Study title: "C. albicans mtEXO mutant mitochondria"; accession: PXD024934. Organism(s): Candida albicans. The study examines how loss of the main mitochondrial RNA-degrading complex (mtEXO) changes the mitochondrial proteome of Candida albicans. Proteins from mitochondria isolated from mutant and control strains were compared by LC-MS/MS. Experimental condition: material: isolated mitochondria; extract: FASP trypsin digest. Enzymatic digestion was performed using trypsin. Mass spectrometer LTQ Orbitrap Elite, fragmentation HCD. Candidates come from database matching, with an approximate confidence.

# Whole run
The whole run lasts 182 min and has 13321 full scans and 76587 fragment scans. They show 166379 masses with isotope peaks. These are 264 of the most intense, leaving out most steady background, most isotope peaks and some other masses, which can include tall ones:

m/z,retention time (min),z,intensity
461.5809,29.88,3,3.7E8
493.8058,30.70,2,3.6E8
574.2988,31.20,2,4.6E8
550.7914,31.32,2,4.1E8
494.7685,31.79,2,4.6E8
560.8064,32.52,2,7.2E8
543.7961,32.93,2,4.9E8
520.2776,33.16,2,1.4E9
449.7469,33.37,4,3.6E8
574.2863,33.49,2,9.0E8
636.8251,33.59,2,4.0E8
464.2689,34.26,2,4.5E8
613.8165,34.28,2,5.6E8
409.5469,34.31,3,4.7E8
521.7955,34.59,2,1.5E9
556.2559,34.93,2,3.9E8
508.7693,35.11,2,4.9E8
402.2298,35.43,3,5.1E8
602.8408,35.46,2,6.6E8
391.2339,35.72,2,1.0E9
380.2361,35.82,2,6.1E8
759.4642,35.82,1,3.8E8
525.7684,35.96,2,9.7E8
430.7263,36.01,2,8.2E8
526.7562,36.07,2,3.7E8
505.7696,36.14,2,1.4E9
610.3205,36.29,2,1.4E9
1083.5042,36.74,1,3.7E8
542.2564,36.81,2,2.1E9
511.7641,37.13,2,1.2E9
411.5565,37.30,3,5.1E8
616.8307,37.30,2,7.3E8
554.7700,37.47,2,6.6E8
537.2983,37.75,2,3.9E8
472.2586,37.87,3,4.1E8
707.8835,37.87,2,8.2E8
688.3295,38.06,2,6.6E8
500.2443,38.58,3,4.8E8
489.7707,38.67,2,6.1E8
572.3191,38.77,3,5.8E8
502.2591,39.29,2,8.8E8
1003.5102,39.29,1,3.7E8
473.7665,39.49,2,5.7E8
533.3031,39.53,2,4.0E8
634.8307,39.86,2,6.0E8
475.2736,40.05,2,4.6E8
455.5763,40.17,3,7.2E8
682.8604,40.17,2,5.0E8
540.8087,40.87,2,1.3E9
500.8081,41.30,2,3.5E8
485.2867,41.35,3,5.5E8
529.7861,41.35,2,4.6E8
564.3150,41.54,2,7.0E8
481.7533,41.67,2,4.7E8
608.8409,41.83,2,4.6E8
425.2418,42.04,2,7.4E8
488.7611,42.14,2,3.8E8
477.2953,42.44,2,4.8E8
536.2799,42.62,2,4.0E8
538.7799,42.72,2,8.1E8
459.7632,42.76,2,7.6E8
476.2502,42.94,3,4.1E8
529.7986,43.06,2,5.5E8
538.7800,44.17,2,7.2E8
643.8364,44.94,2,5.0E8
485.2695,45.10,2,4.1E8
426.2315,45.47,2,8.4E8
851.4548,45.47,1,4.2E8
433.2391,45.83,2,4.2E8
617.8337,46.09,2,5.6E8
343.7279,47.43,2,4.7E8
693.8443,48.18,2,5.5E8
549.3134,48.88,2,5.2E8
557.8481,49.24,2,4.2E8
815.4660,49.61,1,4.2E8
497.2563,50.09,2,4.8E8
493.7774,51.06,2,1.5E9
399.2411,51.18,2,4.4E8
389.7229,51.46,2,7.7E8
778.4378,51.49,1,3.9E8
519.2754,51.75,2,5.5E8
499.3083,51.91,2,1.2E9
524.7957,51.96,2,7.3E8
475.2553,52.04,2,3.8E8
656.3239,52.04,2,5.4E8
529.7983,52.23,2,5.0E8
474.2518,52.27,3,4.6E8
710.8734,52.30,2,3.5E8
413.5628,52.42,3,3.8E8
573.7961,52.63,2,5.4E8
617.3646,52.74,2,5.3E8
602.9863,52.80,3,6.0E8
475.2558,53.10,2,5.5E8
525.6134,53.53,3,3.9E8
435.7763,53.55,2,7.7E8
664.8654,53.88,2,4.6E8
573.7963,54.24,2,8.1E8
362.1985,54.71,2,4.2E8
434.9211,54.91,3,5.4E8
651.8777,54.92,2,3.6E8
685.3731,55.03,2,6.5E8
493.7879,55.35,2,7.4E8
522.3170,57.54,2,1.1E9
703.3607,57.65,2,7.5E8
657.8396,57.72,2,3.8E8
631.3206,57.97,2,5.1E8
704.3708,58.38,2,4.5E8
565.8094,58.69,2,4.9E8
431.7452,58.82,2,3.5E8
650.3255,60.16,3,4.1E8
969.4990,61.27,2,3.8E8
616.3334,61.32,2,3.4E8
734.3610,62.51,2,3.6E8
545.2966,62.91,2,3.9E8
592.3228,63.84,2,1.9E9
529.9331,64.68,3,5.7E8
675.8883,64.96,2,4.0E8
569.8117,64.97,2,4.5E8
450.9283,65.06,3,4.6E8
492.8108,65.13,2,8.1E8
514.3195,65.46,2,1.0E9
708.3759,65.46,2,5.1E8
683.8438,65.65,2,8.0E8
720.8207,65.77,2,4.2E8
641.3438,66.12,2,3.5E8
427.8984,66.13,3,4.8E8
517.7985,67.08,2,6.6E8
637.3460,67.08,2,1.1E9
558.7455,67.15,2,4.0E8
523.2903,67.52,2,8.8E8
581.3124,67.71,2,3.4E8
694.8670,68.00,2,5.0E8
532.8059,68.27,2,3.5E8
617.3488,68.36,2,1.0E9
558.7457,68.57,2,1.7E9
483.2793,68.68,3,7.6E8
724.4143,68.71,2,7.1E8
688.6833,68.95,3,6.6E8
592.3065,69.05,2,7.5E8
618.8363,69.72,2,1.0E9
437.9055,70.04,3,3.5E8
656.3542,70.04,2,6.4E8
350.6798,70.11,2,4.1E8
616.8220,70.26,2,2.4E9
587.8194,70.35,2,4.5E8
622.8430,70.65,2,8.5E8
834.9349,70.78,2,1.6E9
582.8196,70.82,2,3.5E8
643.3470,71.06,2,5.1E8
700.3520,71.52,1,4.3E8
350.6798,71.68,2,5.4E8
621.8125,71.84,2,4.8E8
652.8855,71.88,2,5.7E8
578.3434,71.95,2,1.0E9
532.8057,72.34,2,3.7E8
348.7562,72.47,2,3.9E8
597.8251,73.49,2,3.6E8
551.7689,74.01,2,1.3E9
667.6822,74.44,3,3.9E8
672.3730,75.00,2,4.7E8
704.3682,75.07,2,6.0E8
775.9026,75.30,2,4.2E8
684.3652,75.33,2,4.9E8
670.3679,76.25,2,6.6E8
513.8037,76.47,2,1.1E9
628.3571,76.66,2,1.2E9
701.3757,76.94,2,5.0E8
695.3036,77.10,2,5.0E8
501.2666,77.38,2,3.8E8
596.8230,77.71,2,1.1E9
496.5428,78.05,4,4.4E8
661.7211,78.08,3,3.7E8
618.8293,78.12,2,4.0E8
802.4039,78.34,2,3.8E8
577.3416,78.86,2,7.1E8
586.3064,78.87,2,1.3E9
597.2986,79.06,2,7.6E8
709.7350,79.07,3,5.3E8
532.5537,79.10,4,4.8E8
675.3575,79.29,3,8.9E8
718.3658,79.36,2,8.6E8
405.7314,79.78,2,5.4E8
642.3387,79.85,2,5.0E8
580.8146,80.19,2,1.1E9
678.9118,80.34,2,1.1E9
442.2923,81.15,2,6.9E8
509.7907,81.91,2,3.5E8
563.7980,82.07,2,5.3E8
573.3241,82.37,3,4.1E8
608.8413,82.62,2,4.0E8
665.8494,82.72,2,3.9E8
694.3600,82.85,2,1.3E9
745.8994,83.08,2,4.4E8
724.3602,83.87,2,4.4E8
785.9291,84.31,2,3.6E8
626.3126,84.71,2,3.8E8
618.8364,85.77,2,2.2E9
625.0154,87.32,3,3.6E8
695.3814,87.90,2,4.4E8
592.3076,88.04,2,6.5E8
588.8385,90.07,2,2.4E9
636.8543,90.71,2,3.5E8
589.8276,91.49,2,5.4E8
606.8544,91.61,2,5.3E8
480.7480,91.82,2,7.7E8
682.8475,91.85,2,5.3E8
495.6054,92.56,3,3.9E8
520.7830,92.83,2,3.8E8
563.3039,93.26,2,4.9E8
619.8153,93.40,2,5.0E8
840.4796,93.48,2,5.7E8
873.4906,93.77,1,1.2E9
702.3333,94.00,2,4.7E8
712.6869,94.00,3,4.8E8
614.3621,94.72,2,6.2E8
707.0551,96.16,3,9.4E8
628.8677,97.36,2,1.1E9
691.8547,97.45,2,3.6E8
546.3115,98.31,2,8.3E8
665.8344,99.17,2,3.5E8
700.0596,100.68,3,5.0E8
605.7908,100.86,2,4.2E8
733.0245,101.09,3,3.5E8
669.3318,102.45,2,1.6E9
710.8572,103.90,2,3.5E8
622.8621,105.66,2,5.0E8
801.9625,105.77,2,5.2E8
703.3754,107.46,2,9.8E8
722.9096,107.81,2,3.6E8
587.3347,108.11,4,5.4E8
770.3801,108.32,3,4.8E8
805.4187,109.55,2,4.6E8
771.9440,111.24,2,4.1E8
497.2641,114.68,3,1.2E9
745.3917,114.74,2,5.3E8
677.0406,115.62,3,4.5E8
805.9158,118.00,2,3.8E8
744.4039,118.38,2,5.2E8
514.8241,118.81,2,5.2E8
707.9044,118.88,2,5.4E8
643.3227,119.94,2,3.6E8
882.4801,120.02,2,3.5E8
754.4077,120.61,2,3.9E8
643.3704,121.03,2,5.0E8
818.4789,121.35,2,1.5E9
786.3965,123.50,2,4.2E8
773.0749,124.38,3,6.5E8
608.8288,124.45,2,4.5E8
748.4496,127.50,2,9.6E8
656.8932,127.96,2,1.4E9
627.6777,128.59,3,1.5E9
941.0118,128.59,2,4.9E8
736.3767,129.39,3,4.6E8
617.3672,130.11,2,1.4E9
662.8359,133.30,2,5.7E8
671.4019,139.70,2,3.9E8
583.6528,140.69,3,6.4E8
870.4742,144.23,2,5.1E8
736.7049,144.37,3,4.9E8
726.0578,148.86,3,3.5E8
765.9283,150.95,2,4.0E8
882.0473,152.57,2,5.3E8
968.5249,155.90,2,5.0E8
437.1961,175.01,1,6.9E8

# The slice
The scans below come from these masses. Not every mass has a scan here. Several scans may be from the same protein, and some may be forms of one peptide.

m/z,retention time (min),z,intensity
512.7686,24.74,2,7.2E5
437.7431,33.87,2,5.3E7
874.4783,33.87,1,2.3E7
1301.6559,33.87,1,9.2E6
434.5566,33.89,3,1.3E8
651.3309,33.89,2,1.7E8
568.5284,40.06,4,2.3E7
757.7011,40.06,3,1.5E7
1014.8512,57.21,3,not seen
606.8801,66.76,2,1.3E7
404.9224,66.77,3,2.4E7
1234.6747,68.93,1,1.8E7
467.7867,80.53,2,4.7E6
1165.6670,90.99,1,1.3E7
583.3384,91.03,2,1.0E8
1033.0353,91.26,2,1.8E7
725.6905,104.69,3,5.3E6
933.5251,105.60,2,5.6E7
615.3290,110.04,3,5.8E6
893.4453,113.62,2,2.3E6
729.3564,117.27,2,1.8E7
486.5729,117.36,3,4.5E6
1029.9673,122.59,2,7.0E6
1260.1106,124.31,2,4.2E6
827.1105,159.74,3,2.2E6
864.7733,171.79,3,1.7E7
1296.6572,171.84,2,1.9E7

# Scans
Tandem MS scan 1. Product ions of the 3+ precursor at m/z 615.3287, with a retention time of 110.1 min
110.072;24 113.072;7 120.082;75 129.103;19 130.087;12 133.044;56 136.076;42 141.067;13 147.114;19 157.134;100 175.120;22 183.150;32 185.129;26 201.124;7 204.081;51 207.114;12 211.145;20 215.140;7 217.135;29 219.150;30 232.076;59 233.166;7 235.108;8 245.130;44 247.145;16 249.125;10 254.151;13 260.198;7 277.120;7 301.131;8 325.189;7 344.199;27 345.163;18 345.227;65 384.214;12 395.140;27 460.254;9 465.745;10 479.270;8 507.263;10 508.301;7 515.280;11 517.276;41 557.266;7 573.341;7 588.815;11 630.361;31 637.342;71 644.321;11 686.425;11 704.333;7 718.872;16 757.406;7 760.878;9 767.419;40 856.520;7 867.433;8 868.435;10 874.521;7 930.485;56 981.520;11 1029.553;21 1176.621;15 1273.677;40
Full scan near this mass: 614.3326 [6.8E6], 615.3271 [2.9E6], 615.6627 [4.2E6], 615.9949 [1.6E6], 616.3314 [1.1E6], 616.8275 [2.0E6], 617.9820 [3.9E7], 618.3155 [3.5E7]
Plausible peptides:
1. LPILFFHDNESPSSLK	90%
Source protein: Oxidant-induced cell-cycle arrest protein 5 (GYP7, A0A1D8PRC8)
Peaks accounted for: 110.072 imm. H; 120.082 imm. F; 129.103 y1-H2O; 130.087 y1-NH3; 147.114 y1; 183.150 a2; 211.145 b2; 260.198 y2; 557.266 y10²⁺; 704.333 y12²⁺; 760.878 y13²⁺

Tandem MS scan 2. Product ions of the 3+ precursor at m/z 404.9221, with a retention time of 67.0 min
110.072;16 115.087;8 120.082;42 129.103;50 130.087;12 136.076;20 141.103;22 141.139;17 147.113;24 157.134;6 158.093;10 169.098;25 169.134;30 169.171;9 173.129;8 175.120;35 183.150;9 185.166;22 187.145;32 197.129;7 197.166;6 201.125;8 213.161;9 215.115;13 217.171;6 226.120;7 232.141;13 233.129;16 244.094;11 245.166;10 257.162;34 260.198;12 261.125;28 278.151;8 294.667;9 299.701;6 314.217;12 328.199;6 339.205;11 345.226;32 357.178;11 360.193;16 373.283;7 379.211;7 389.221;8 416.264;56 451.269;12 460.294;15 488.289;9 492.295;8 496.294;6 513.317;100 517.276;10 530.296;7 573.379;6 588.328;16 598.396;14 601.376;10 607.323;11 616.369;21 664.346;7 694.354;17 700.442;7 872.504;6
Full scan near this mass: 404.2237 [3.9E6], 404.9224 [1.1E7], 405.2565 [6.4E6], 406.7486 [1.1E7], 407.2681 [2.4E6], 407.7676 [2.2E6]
Plausible peptides:
1. VLKPYVPAIGR	99%
Source protein: Erv29p (ERV29, Q5AMR7)
Peaks accounted for: 136.076 imm. Y; 158.093 y1-NH3; 175.120 y1; 185.166 a2; 213.161 b2; 215.115 y2-NH3; 232.141 y2; 257.162 y5²⁺; 328.199 y3-NH3; 339.205 int. PAIG; 345.226 y3; 360.193 int. PYV; 389.221 int. KPY; 416.264 y4; 488.289 int. KPYV; 492.295 y9-NH3²⁺; 496.294 y5-NH3; 513.317 y5; 573.379 a5; 601.376 b5; 700.442 b6; 872.504 y8

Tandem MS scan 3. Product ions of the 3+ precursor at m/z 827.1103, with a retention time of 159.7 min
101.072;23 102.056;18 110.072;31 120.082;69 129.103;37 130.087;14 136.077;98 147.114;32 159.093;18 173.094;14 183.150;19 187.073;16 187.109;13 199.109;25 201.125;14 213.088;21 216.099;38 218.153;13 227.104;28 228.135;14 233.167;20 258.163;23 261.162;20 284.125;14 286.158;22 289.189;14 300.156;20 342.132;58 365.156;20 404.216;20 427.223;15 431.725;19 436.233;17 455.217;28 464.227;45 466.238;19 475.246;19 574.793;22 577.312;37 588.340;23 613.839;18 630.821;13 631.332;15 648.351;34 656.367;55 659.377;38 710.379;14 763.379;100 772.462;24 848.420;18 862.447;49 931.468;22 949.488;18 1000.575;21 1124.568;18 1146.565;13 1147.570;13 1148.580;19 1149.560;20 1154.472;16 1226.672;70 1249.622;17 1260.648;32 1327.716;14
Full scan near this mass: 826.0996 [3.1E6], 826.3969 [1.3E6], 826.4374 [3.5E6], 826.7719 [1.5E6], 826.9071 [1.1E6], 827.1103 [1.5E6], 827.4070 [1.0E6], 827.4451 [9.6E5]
Plausible peptides: unknown

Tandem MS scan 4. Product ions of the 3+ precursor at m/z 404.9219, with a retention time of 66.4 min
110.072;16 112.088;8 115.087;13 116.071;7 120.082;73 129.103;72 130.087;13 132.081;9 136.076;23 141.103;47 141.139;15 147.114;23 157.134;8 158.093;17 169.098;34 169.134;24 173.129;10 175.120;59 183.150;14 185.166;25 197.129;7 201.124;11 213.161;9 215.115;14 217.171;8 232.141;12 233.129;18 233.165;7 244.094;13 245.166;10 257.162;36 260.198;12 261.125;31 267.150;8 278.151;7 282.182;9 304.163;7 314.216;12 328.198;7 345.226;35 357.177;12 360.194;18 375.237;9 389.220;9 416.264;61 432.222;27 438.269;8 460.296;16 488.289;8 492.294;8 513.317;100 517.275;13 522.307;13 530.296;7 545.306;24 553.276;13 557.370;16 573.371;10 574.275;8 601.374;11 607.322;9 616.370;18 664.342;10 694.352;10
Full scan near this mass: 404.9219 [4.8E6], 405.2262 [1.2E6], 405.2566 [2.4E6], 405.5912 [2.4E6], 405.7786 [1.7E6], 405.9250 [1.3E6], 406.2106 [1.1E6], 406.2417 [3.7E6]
The same precursor as scan 2. Shared peaks include scan 2's b2, b5, y1, y2, y3, y4, y5 and y5²⁺.
Plausible peptides:
1. VLKPYVPAIGR	99%
Source protein: Erv29p (ERV29, Q5AMR7)
Peaks accounted for: 112.088 imm. R-NH3; 136.076 imm. Y; 158.093 y1-NH3; 175.120 y1; 185.166 a2; 213.161 b2; 215.115 y2-NH3; 232.141 y2; 257.162 y5²⁺; 282.182 int. PAI; 328.198 y3-NH3; 345.226 y3; 360.194 int. PYV; 389.220 int. KPY; 416.264 y4; 488.289 int. KPYV; 492.294 y9-NH3²⁺; 513.317 y5; 601.374 b5

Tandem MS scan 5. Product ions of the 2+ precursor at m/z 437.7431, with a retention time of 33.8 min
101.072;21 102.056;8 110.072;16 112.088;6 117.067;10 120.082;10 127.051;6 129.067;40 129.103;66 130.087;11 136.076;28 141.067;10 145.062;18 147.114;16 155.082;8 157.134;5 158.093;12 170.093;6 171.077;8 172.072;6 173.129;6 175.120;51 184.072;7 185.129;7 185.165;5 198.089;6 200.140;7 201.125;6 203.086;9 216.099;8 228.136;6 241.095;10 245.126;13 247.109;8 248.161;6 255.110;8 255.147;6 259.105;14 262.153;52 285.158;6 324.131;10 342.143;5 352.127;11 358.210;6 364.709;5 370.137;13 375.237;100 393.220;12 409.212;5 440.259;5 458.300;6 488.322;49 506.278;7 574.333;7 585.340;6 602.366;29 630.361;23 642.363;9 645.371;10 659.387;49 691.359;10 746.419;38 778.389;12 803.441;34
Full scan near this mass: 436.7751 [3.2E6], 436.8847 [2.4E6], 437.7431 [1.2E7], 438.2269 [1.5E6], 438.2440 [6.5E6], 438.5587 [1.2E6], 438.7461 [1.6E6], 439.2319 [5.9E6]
Plausible peptides:
1. AGSGNILSR	99%
Source protein: Multifunctional fusion protein (PUT2, Q5AK46)
Peaks accounted for: 101.072 a2; 112.088 imm. R-NH3; 117.067 int. GS-CO; 127.051 int. GS-H2O; 129.067 b2; 145.062 int. GS; 158.093 y1-NH3; 172.072 int. GN; 173.129 int. LS-CO; 175.120 y1; 198.089 b3-H2O; 200.140 int. NI-CO; 201.125 int. LS; 216.099 b3; 228.136 int. NI; 241.095 int. SGN-H2O; 245.126 y2-NH3; 255.110 b4-H2O; 259.105 int. SGN; 262.153 y2; 285.158 int. GNI; 358.210 y3-NH3; 364.709 y7-H2O²⁺; 370.137 b5-NH3; 375.237 y3; 393.220 y8-H2O²⁺; 488.322 y4; 585.340 y5-NH3; 602.366 y5; 642.363 y6-NH3; 659.387 y6; 746.419 y7; 803.441 y8

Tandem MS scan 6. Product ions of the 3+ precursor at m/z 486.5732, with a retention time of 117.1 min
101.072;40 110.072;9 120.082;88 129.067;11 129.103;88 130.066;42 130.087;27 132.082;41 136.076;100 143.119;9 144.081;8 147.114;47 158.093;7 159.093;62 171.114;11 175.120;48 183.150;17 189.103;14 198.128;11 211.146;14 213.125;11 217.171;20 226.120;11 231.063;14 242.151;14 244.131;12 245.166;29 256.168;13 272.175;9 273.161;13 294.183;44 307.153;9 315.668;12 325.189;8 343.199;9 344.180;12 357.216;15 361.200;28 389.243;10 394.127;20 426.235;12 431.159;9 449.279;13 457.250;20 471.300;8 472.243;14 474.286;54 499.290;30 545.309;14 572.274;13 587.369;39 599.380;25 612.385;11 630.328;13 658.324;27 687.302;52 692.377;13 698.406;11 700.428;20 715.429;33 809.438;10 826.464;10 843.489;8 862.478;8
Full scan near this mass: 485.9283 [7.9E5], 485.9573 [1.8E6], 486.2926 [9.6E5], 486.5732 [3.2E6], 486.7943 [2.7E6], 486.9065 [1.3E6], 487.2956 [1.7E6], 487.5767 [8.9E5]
Plausible peptides:
1. KVEDWIDDYFK	99%
Source protein: Erv29p (ERV29, Q5AMR7)
Peaks accounted for: 120.082 imm. F; 129.103 y1-H2O; 130.087 y1-NH3; 136.076 imm. Y; 147.114 y1; 159.093 imm. W; 211.146 b2-NH3; 294.183 y2; 357.216 b3; 394.127 int. DDY; 431.159 int. EDW; 457.250 y3; 472.243 b4; 572.274 y4; 630.328 a5; 658.324 b5; 687.302 y5
Probably mixed in: DKVGVLQQILWR, charge 3, m/z 485.62; its peaks: 175.120 y1; 244.131 b2; 343.199 b3; 361.200 y2; 474.286 y3; 499.290 b5; 587.369 y4; 715.429 y5; 843.489 y6

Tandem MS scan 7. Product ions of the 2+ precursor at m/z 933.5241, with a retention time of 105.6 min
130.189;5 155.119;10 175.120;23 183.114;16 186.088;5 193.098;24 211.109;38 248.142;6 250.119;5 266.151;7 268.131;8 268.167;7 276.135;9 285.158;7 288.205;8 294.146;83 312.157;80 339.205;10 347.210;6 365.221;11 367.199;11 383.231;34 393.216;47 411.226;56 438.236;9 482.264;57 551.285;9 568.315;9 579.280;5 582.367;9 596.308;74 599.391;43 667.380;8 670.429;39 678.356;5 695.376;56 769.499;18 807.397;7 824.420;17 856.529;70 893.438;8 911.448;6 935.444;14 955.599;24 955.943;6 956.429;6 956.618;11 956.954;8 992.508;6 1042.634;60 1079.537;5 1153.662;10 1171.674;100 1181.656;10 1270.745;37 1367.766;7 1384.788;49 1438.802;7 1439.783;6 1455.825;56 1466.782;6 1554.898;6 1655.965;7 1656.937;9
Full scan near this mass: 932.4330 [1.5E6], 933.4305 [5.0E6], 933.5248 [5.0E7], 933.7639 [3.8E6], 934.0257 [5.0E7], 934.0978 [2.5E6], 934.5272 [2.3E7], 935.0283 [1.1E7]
Plausible peptides: unassigned

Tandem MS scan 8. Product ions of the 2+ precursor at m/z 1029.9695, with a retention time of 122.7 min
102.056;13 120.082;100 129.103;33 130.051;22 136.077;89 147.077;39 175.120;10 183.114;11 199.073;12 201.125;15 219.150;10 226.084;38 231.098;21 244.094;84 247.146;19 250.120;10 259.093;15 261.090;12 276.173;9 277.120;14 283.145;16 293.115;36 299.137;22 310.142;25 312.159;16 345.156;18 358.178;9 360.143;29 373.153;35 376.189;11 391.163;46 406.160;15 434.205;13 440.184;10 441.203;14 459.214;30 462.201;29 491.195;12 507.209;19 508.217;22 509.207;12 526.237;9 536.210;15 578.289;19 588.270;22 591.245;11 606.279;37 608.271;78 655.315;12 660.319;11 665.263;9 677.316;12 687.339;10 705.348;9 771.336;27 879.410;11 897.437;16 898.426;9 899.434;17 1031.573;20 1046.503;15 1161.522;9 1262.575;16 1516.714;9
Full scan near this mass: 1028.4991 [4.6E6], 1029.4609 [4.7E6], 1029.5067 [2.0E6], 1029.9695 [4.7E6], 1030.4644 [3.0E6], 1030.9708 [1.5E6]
Plausible peptides:
1. ENFYELTDFKYPSNYQ with an M+1 precursor	99%
Source protein: Multifunctional fusion protein (PUT2, Q5AK46)
Peaks accounted for: 102.056 a1; 120.082 imm. F; 130.051 y1-NH3; 136.077 imm. Y; 147.077 y1; 226.084 b2-H2O; 244.094 b2; 276.173 int. FK; 293.115 y2-NH3; 299.137 int. PSN; 310.142 y2; 373.153 b3-H2O; 391.163 b3; 440.184 int. FYE; 459.214 int. ELTD; 462.201 int. YPSN; 591.245 y5-NH3; 608.271 y5; 665.263 b5-H2O; 771.336 y6; 899.434 y7; 1046.503 y8; 1161.522 y9; 1262.575 y10

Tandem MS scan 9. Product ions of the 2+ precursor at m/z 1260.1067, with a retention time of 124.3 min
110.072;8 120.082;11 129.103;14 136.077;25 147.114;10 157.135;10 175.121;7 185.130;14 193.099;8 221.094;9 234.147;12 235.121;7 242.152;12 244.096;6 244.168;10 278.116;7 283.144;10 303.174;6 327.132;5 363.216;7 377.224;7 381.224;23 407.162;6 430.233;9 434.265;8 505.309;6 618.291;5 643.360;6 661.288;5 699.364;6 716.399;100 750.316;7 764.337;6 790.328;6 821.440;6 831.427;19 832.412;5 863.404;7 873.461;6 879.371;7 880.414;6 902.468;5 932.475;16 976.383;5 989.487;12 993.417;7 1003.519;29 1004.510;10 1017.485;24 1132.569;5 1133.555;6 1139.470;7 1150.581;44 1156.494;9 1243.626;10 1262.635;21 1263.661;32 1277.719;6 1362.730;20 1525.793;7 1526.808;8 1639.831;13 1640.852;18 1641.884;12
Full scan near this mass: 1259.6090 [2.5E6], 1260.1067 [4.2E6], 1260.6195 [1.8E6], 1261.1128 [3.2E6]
Plausible peptides: no reliable match

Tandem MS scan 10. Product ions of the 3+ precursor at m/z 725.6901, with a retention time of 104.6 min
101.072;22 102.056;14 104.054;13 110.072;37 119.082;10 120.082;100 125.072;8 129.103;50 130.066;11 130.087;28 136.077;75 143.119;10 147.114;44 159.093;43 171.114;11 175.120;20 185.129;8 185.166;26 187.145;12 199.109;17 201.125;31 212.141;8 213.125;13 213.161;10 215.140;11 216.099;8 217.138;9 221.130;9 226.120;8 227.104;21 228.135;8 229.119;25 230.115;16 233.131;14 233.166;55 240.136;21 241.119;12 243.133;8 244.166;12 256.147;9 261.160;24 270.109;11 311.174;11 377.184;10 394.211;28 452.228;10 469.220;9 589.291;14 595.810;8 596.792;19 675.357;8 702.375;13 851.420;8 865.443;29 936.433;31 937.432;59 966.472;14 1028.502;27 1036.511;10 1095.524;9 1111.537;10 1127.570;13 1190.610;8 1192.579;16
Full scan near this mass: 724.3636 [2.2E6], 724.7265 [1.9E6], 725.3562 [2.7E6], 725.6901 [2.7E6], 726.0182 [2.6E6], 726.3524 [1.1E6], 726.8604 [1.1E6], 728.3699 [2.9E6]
Plausible peptides:
1. IFTQWNEQVYYLHNYR with an M+1 precursor	95%
Source protein: Erv29p (ERV29, Q5AMR7)
Peaks accounted for: 101.072 imm. Q; 102.056 imm. E; 110.072 imm. H; 120.082 imm. F; 136.077 imm. Y; 159.093 imm. W; 175.120 y1; 233.166 a2; 261.160 b2; 377.184 int. FTQ; 452.228 y3; 589.291 y4; 702.375 y5; 865.443 y6; 1028.502 y7; 1127.570 y8

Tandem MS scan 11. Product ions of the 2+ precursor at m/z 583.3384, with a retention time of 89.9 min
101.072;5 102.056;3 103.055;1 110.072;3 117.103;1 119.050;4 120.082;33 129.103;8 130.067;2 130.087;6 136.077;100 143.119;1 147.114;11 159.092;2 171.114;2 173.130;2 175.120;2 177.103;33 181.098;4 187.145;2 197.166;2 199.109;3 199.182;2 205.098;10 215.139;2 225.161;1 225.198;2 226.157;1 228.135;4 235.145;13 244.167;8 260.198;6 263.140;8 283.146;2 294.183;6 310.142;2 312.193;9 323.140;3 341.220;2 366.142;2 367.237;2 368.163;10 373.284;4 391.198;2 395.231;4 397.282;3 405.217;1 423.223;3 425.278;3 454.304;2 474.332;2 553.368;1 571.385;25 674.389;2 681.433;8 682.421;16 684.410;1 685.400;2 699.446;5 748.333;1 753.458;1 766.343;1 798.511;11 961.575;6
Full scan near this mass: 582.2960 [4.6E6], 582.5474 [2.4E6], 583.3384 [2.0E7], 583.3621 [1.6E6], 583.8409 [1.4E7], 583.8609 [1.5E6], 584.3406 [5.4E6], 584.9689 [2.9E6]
Plausible peptides:
1. GFYVQPTLIK	99%
Source protein: Multifunctional fusion protein (PUT2, Q5AK46)
Peaks accounted for: 101.072 imm. Q; 120.082 imm. F; 129.103 y1-H2O; 130.087 y1-NH3; 136.077 imm. Y; 147.114 y1; 171.114 int. PT-CO; 177.103 a2; 181.098 int. PT-H2O; 187.145 int. TL-CO; 199.109 int. PT; 205.098 b2; 215.139 int. TL; 228.135 int. VQ; 235.145 int. YV-CO; 260.198 y2; 263.140 int. YV; 294.183 int. PTL-H2O; 312.193 int. PTL; 341.220 y6-H2O²⁺; 368.163 b3; 373.284 y3; 391.198 int. YVQ; 425.278 int. PTLI; 474.332 y4; 571.385 y5; 681.433 y6-H2O; 682.421 y6-NH3; 699.446 y6; 798.511 y7; 961.575 y8

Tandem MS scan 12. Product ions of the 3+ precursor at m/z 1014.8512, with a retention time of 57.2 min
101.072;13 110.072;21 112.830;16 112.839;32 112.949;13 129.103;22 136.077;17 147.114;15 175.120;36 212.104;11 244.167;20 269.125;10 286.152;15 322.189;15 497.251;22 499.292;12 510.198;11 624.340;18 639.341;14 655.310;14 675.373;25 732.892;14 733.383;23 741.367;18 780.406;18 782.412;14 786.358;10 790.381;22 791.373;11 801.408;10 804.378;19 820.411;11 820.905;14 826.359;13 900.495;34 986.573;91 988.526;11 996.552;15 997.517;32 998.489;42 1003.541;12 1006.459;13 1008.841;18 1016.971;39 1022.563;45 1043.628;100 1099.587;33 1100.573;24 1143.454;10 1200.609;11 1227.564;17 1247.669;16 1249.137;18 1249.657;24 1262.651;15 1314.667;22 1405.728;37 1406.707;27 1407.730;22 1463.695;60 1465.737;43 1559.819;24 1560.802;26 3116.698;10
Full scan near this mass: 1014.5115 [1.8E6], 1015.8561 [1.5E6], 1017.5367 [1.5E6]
Plausible peptides:
1. GPNQFGNQPPHHGIPSQPQPHIGPISSSK with an M+2 precursor	90%
Source protein: Erv29p (ERV29, Q5AMR7)
Peaks accounted for: 101.072 imm. Q; 110.072 imm. H; 129.103 y1-H2O; 147.114 y1; 269.125 b3; 624.340 y12²⁺; 639.341 int. PPHHGI; 675.373 y7; 741.367 b14²⁺; 780.406 y15²⁺; 826.359 b8-NH3; 1022.563 y10; 1099.587 y21²⁺; 1247.669 y12; 1249.137 y24²⁺; 1463.695 b14-H2O; 1559.819 y15

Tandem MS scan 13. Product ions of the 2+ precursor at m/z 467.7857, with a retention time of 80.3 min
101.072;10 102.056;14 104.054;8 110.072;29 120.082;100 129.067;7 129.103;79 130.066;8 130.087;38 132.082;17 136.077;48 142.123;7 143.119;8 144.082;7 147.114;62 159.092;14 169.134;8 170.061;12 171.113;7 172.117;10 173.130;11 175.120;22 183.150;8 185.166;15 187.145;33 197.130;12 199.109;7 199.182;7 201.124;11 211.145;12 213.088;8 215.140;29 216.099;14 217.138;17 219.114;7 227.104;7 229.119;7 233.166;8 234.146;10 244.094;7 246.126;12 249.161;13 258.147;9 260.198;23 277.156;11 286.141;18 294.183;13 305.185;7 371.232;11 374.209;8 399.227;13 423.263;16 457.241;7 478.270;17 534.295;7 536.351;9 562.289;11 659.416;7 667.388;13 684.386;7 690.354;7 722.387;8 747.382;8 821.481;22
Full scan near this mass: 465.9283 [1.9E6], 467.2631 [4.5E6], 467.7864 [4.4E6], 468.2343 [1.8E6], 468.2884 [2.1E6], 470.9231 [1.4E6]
Plausible peptides: not identified

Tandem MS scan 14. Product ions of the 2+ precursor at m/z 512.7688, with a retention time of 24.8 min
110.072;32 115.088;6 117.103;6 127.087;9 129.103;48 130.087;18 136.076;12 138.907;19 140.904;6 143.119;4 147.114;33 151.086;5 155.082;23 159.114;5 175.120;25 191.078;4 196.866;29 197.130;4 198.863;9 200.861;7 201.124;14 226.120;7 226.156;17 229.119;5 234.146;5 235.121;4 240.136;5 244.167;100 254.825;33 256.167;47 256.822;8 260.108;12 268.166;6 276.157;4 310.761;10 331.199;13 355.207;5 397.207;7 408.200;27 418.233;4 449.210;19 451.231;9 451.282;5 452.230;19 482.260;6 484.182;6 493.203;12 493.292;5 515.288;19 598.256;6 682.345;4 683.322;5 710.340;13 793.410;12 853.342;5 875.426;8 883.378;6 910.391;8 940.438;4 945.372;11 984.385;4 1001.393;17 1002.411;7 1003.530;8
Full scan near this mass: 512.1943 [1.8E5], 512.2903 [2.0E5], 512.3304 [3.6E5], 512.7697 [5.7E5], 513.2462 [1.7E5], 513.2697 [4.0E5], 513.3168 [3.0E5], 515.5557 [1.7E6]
Plausible peptides:
1. VC[+57.0215]LHPSPSK	95%
Source protein: Oxidant-induced cell-cycle arrest protein 5 (GYP7, A0A1D8PRC8)
Peaks accounted for: 110.072 imm. H; 129.103 y1-H2O; 130.087 y1-NH3; 147.114 y1; 234.146 y2; 260.108 b2; 331.199 y3; 418.233 y4; 515.288 y5

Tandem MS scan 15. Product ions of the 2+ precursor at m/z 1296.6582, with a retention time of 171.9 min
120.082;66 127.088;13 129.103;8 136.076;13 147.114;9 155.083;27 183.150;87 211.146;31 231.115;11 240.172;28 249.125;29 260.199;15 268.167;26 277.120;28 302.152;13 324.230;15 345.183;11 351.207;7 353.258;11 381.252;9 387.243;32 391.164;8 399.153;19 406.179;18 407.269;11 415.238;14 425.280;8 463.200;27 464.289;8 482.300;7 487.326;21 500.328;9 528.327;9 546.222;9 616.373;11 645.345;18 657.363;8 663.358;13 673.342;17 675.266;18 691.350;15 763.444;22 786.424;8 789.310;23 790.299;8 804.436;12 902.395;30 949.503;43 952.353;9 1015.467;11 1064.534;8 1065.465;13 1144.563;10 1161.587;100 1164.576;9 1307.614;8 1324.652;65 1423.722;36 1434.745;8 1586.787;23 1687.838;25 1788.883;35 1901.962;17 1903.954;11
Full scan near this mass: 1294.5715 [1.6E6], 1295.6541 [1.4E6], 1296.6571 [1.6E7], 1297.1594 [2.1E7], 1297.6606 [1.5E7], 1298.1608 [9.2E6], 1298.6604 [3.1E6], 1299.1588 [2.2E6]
Plausible peptides:
1. EFFGPILTTYVYPDGEFENIIK	99%
Source protein: Multifunctional fusion protein (PUT2, Q5AK46)
Peaks accounted for: 120.082 imm. F; 127.088 int. GP-CO; 129.103 y1-H2O; 136.076 imm. Y; 147.114 y1; 155.083 int. GP; 183.150 int. PI-CO; 211.146 int. PI; 249.125 a2; 260.199 y2; 268.167 int. GPI; 277.120 b2; 302.152 int. FGP; 324.230 int. PIL; 381.252 int. GPIL; 391.164 int. FEN; 399.153 int. PDGE; 406.179 b3-H2O; 415.238 int. FGPI; 425.280 int. PILT; 463.200 b4-H2O; 487.326 y4; 546.222 int. PDGEF; 616.373 y5; 663.358 a6; 673.342 b6-H2O; 675.266 int. PDGEFE; 691.350 b6; 763.444 y6; 786.424 b7-H2O; 804.436 b7; 949.503 y8; 1064.534 y9; 1144.563 y10-NH3; 1161.587 y10; 1307.614 y11-NH3; 1324.652 y11; 1423.722 y12; 1586.787 y13; 1687.838 y14; 1788.883 y15; 1901.962 y16

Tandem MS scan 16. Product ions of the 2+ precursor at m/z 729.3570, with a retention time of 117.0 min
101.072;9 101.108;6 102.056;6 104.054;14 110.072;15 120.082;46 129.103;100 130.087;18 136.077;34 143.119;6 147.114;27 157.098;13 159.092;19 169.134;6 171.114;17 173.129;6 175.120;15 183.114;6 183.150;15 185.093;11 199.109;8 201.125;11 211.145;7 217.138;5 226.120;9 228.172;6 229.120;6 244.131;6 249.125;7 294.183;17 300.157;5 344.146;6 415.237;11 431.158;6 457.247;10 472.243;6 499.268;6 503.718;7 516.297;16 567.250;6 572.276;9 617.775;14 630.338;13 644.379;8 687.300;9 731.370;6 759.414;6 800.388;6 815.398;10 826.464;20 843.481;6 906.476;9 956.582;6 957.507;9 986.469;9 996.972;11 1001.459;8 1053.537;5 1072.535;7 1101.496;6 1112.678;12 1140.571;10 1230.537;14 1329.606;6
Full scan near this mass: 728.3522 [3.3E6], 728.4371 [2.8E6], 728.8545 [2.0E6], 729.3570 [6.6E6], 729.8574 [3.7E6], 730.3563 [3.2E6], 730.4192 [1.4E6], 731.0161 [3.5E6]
Same neutral mass as scan 6, at another charge and at about the same time. The peaks in common include scan 6's b4, y1, y2, y3, y4 and y5.
Plausible peptides:
1. KVEDWIDDYFK	99%
Source protein: Erv29p (ERV29, Q5AMR7)
Peaks accounted for: 101.108 a1; 102.056 imm. E; 120.082 imm. F; 129.103 y1-H2O; 130.087 y1-NH3; 136.077 imm. Y; 147.114 y1; 159.092 imm. W; 211.145 b2-NH3; 228.172 b2; 294.183 y2; 344.146 int. VED; 431.158 int. EDW; 457.247 y3; 472.243 b4; 572.276 y4; 687.300 y5; 800.388 y6; 986.469 y7; 1001.459 b8; 1101.496 y8; 1230.537 y9; 1329.606 y10

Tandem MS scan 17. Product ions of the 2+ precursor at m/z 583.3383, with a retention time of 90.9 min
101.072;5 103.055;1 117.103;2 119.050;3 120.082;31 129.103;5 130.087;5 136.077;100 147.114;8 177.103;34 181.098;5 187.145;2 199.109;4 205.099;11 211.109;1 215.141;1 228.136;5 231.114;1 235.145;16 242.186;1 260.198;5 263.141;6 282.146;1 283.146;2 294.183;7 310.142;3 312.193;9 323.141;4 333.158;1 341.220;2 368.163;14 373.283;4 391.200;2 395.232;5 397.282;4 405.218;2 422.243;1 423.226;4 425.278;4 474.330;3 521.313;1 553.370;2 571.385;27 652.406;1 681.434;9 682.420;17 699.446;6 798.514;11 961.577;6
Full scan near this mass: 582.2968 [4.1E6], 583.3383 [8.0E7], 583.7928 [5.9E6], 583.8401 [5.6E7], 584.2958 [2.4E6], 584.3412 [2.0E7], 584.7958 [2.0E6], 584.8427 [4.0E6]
The same precursor as scan 11. Shared peaks include scan 11's y1, y2, y3, y4, y5, y6, y7 and y8.
Plausible peptides:
1. GFYVQPTLIK	99%
Source protein: Multifunctional fusion protein (PUT2, Q5AK46)
Peaks accounted for: 101.072 imm. Q; 120.082 imm. F; 129.103 y1-H2O; 130.087 y1-NH3; 136.077 imm. Y; 147.114 y1; 177.103 a2; 181.098 int. PT-H2O; 187.145 int. TL-CO; 199.109 int. PT; 205.099 b2; 215.141 int. TL; 228.136 int. VQ; 235.145 int. YV-CO; 242.186 y2-H2O; 260.198 y2; 263.141 int. YV; 294.183 int. PTL-H2O; 312.193 int. PTL; 341.220 y6-H2O²⁺; 368.163 b3; 373.283 y3; 391.200 int. YVQ; 425.278 int. PTLI; 474.330 y4; 553.370 y5-H2O; 571.385 y5; 681.434 y6-H2O; 682.420 y6-NH3; 699.446 y6; 798.514 y7; 961.577 y8

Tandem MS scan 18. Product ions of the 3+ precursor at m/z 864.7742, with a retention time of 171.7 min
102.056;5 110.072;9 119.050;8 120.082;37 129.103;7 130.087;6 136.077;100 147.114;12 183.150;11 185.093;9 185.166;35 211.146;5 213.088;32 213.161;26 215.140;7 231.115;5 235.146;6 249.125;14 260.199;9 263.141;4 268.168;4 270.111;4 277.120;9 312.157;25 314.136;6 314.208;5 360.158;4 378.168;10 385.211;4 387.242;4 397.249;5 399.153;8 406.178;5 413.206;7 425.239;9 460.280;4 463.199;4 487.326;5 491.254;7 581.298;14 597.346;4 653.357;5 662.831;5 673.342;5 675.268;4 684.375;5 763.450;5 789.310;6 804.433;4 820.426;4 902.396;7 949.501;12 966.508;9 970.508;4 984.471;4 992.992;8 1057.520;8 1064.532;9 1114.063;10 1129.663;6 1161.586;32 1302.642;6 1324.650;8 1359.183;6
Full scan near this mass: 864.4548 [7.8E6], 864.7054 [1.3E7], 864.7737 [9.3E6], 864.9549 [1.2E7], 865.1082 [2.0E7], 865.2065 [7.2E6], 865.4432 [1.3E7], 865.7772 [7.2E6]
Same neutral mass as scan 15, at another charge and at about the same time. The peaks in common include scan 15's b7, y1, y2, y4, y8, y9, y10 and y11.
Plausible peptides:
1. EFFGPILTTYVYPDGEFENIIK	90%
Source protein: Multifunctional fusion protein (PUT2, Q5AK46)
Peaks accounted for: 102.056 a1; 120.082 imm. F; 129.103 y1-H2O; 130.087 y1-NH3; 136.077 imm. Y; 147.114 y1; 183.150 int. PI-CO; 185.093 int. PD-CO; 211.146 int. PI; 213.088 int. PD; 215.140 int. LT; 235.146 int. YV-CO; 249.125 a2; 260.199 y2; 263.141 int. YV; 268.168 int. GPI; 270.111 int. PDG; 277.120 b2; 399.153 int. PDGE; 406.178 b3-H2O; 463.199 b4-H2O; 487.326 y4; 581.298 y10²⁺; 662.831 y11²⁺; 673.342 b6-H2O; 675.268 int. PDGEFE; 804.433 b7; 949.501 y8; 1064.532 y9; 1161.586 y10; 1324.650 y11
Probably mixed in: VITPDVILDYVLESEEIRQEFPNASHAELK, charge 4, m/z 864.45; its peaks: 213.161 b2; 314.208 b3; 460.280 y4; 684.375 y6; 966.508 y9

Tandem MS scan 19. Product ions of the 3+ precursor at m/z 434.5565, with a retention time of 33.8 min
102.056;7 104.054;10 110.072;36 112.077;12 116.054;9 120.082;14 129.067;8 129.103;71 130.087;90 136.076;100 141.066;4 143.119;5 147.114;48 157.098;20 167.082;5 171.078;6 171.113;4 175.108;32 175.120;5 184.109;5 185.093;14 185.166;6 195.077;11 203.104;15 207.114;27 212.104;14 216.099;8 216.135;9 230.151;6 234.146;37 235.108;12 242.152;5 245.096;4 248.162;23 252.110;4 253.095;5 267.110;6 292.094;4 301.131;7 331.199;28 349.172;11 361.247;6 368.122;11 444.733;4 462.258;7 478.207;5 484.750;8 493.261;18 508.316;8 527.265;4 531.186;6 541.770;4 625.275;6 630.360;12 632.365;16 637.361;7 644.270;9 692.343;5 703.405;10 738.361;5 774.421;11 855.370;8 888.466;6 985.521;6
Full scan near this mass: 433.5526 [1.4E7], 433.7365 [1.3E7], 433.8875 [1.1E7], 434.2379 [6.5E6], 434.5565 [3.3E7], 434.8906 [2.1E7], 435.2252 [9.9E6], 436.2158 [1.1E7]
Plausible peptides:
1. TTNPNHEFLTK	99%
Source protein: Multifunctional fusion protein (PUT2, Q5AK46)
Peaks accounted for: 102.056 imm. E; 110.072 imm. H; 120.082 imm. F; 129.103 y1-H2O; 130.087 y1-NH3; 147.114 y1; 175.108 a2; 185.093 b2-H2O; 203.104 b2; 230.151 y2-H2O; 248.162 y2; 361.247 y3; 444.733 y7²⁺; 478.207 int. PNHE; 484.750 y8-NH3²⁺; 493.261 y8²⁺; 508.316 y4; 527.265 int. HEFL; 541.770 y9-NH3²⁺; 625.275 int. PNHEF; 637.361 y5; 738.361 int. PNHEFL; 774.421 y6; 888.466 y7; 985.521 y8
Probably mixed in: YAAVIDSK, charge 2, m/z 433.74; its peaks: 234.146 y2; 235.108 b2; 349.172 y3; 462.258 y4; 632.365 y6; 703.405 y7

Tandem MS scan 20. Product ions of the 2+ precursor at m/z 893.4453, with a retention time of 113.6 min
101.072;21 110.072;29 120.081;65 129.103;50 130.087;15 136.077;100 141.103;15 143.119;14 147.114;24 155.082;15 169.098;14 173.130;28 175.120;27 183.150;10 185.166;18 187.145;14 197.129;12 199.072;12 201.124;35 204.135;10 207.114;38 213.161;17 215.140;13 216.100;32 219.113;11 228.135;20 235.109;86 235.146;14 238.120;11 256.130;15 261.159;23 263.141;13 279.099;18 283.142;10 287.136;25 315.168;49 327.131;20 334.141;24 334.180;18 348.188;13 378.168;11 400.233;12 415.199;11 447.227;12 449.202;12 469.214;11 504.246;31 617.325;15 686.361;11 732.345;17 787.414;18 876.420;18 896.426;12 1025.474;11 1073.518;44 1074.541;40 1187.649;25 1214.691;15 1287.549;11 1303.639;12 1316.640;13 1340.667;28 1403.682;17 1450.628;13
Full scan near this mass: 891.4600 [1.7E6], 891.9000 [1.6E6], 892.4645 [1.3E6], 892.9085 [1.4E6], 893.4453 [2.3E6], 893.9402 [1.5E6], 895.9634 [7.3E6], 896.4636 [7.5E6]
Plausible peptides:
1. SLNMPGLPMLNNQDNK	90%
Source protein: Erv29p (ERV29, Q5AMR7)
Peaks accounted for: 101.072 imm. Q; 129.103 y1-H2O; 130.087 y1-NH3; 147.114 y1; 173.130 a2; 201.124 b2; 261.159 y2; 315.168 b3; 504.246 y4; 1073.518 y9; 1340.667 y12
Probably mixed in: FADYVISSLTGGATPAGR, charge 2, m/z 891.96; its peaks: 175.120 y1; 219.113 b2; 334.141 b3; 400.233 y4; 686.361 y8; 787.414 y9; 1187.649 y13

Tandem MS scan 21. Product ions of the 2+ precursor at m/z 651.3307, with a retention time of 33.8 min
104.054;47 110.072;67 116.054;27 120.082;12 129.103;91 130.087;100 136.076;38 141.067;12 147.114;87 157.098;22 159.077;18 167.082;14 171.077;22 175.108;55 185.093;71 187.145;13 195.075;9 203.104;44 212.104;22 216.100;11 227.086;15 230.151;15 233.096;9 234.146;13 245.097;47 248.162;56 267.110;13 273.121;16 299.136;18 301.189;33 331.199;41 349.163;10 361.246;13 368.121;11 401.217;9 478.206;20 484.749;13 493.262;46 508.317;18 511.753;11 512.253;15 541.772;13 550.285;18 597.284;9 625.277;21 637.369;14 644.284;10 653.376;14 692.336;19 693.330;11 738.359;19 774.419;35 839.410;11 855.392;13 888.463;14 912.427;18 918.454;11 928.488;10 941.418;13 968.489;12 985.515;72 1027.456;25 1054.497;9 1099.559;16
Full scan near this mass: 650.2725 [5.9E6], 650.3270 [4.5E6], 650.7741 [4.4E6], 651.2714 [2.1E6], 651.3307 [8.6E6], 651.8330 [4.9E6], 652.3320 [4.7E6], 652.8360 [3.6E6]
Same neutral mass as scan 19, at another charge and at about the same time. Recurring here: that scan's y1, y2, y3, y4, y6, y7, y8 and y8²⁺.
Plausible peptides:
1. TTNPNHEFLTK	99%
Source protein: Multifunctional fusion protein (PUT2, Q5AK46)
Peaks accounted for: 110.072 imm. H; 120.082 imm. F; 129.103 y1-H2O; 130.087 y1-NH3; 147.114 y1; 175.108 a2; 185.093 b2-H2O; 203.104 b2; 212.104 int. NP; 216.100 int. TN; 230.151 y2-H2O; 248.162 y2; 267.110 int. HE; 299.136 b3-H2O; 349.163 int. PNH; 361.246 y3; 478.206 int. PNHE; 484.749 y8-NH3²⁺; 493.262 y8²⁺; 508.317 y4; 541.772 y9-NH3²⁺; 550.285 y9²⁺; 625.277 int. PNHEF; 738.359 int. PNHEFL; 774.419 y6; 888.463 y7; 941.418 b8; 968.489 y8-NH3; 985.515 y8; 1054.497 b9; 1099.559 y9

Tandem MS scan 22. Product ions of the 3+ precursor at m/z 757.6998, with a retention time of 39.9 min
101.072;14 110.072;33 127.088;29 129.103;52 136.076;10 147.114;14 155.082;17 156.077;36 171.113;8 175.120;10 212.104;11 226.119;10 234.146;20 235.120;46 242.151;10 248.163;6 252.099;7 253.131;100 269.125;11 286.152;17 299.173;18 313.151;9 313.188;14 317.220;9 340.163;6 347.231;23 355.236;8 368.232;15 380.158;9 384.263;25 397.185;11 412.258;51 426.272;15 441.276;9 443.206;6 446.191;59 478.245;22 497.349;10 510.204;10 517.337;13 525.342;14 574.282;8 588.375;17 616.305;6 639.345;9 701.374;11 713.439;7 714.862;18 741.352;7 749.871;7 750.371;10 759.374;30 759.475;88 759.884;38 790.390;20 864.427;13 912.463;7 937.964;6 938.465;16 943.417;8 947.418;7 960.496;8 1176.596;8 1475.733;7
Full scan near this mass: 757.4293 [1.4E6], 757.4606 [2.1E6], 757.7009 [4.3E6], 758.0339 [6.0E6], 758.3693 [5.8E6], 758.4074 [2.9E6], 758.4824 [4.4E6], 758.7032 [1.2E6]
Plausible peptides:
1. GPNQFGNQPPHHGIPSQPQPH	99%
Source protein: Erv29p (ERV29, Q5AMR7)
Peaks accounted for: 101.072 imm. Q; 110.072 imm. H; 127.088 a2; 155.082 b2; 156.077 y1; 235.120 y2-H2O; 252.099 b3-NH3; 253.131 y2; 269.125 b3; 313.151 int. PSQ; 340.163 int. PNQ; 380.158 b4-NH3; 397.185 b4; 478.245 y4; 714.862 y13²⁺; 741.352 b14²⁺; 790.390 y7; 864.427 y16²⁺; 937.964 y17²⁺; 960.496 y9

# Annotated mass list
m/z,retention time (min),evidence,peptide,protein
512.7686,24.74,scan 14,VC[+57.0215]LHPSPSK,GYP7
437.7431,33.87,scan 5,AGSGNILSR,PUT2
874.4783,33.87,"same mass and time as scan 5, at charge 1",AGSGNILSR,PUT2
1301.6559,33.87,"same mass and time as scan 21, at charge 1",TTNPNHEFLTK,PUT2
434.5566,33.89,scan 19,TTNPNHEFLTK,PUT2
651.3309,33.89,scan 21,TTNPNHEFLTK,PUT2
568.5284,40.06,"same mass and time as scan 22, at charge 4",GPNQFGNQPPHHGIPSQPQPH,ERV29
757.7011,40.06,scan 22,GPNQFGNQPPHHGIPSQPQPH,ERV29
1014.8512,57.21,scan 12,GPNQFGNQPPHHGIPSQPQPHIGPISSSK with an M+2 precursor,ERV29
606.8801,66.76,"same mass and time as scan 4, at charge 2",VLKPYVPAIGR,ERV29
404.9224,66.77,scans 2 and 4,VLKPYVPAIGR,ERV29
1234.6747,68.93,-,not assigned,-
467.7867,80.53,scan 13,not assigned,-
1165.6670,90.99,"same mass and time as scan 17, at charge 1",GFYVQPTLIK,PUT2
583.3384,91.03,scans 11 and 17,GFYVQPTLIK,PUT2
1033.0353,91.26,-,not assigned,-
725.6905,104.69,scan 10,IFTQWNEQVYYLHNYR with an M+1 precursor,ERV29
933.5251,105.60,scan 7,not assigned,-
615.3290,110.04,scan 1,LPILFFHDNESPSSLK,GYP7
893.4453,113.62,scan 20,SLNMPGLPMLNNQDNK,ERV29
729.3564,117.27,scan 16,KVEDWIDDYFK,ERV29
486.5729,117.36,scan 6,KVEDWIDDYFK,ERV29
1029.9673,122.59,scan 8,ENFYELTDFKYPSNYQ with an M+1 precursor,PUT2
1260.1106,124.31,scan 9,not assigned,-
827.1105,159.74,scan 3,not assigned,-
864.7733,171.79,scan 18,EFFGPILTTYVYPDGEFENIIK,PUT2
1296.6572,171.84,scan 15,EFFGPILTTYVYPDGEFENIIK,PUT2

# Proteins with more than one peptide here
- Scans 1 and 14: 2 peptides of Oxidant-induced cell-cycle arrest protein 5 (GYP7, A0A1D8PRC8). These scans cover residues 21-29 and 149-164 of its 776 residues.
- Scans 2, 4, 6, 10, 12, 16, 20 and 22: 6 peptides of Erv29p (ERV29, Q5AMR7). These scans cover residues 5-33, 45-66, 80-95 and 177-192 of its 308 residues.
- Scans 5, 8, 11, 15, 17, 18, 19 and 21: 5 peptides of Multifunctional fusion protein (PUT2, Q5AK46). These scans cover residues 457-499, 563-571 and 580-595 of its 595 residues.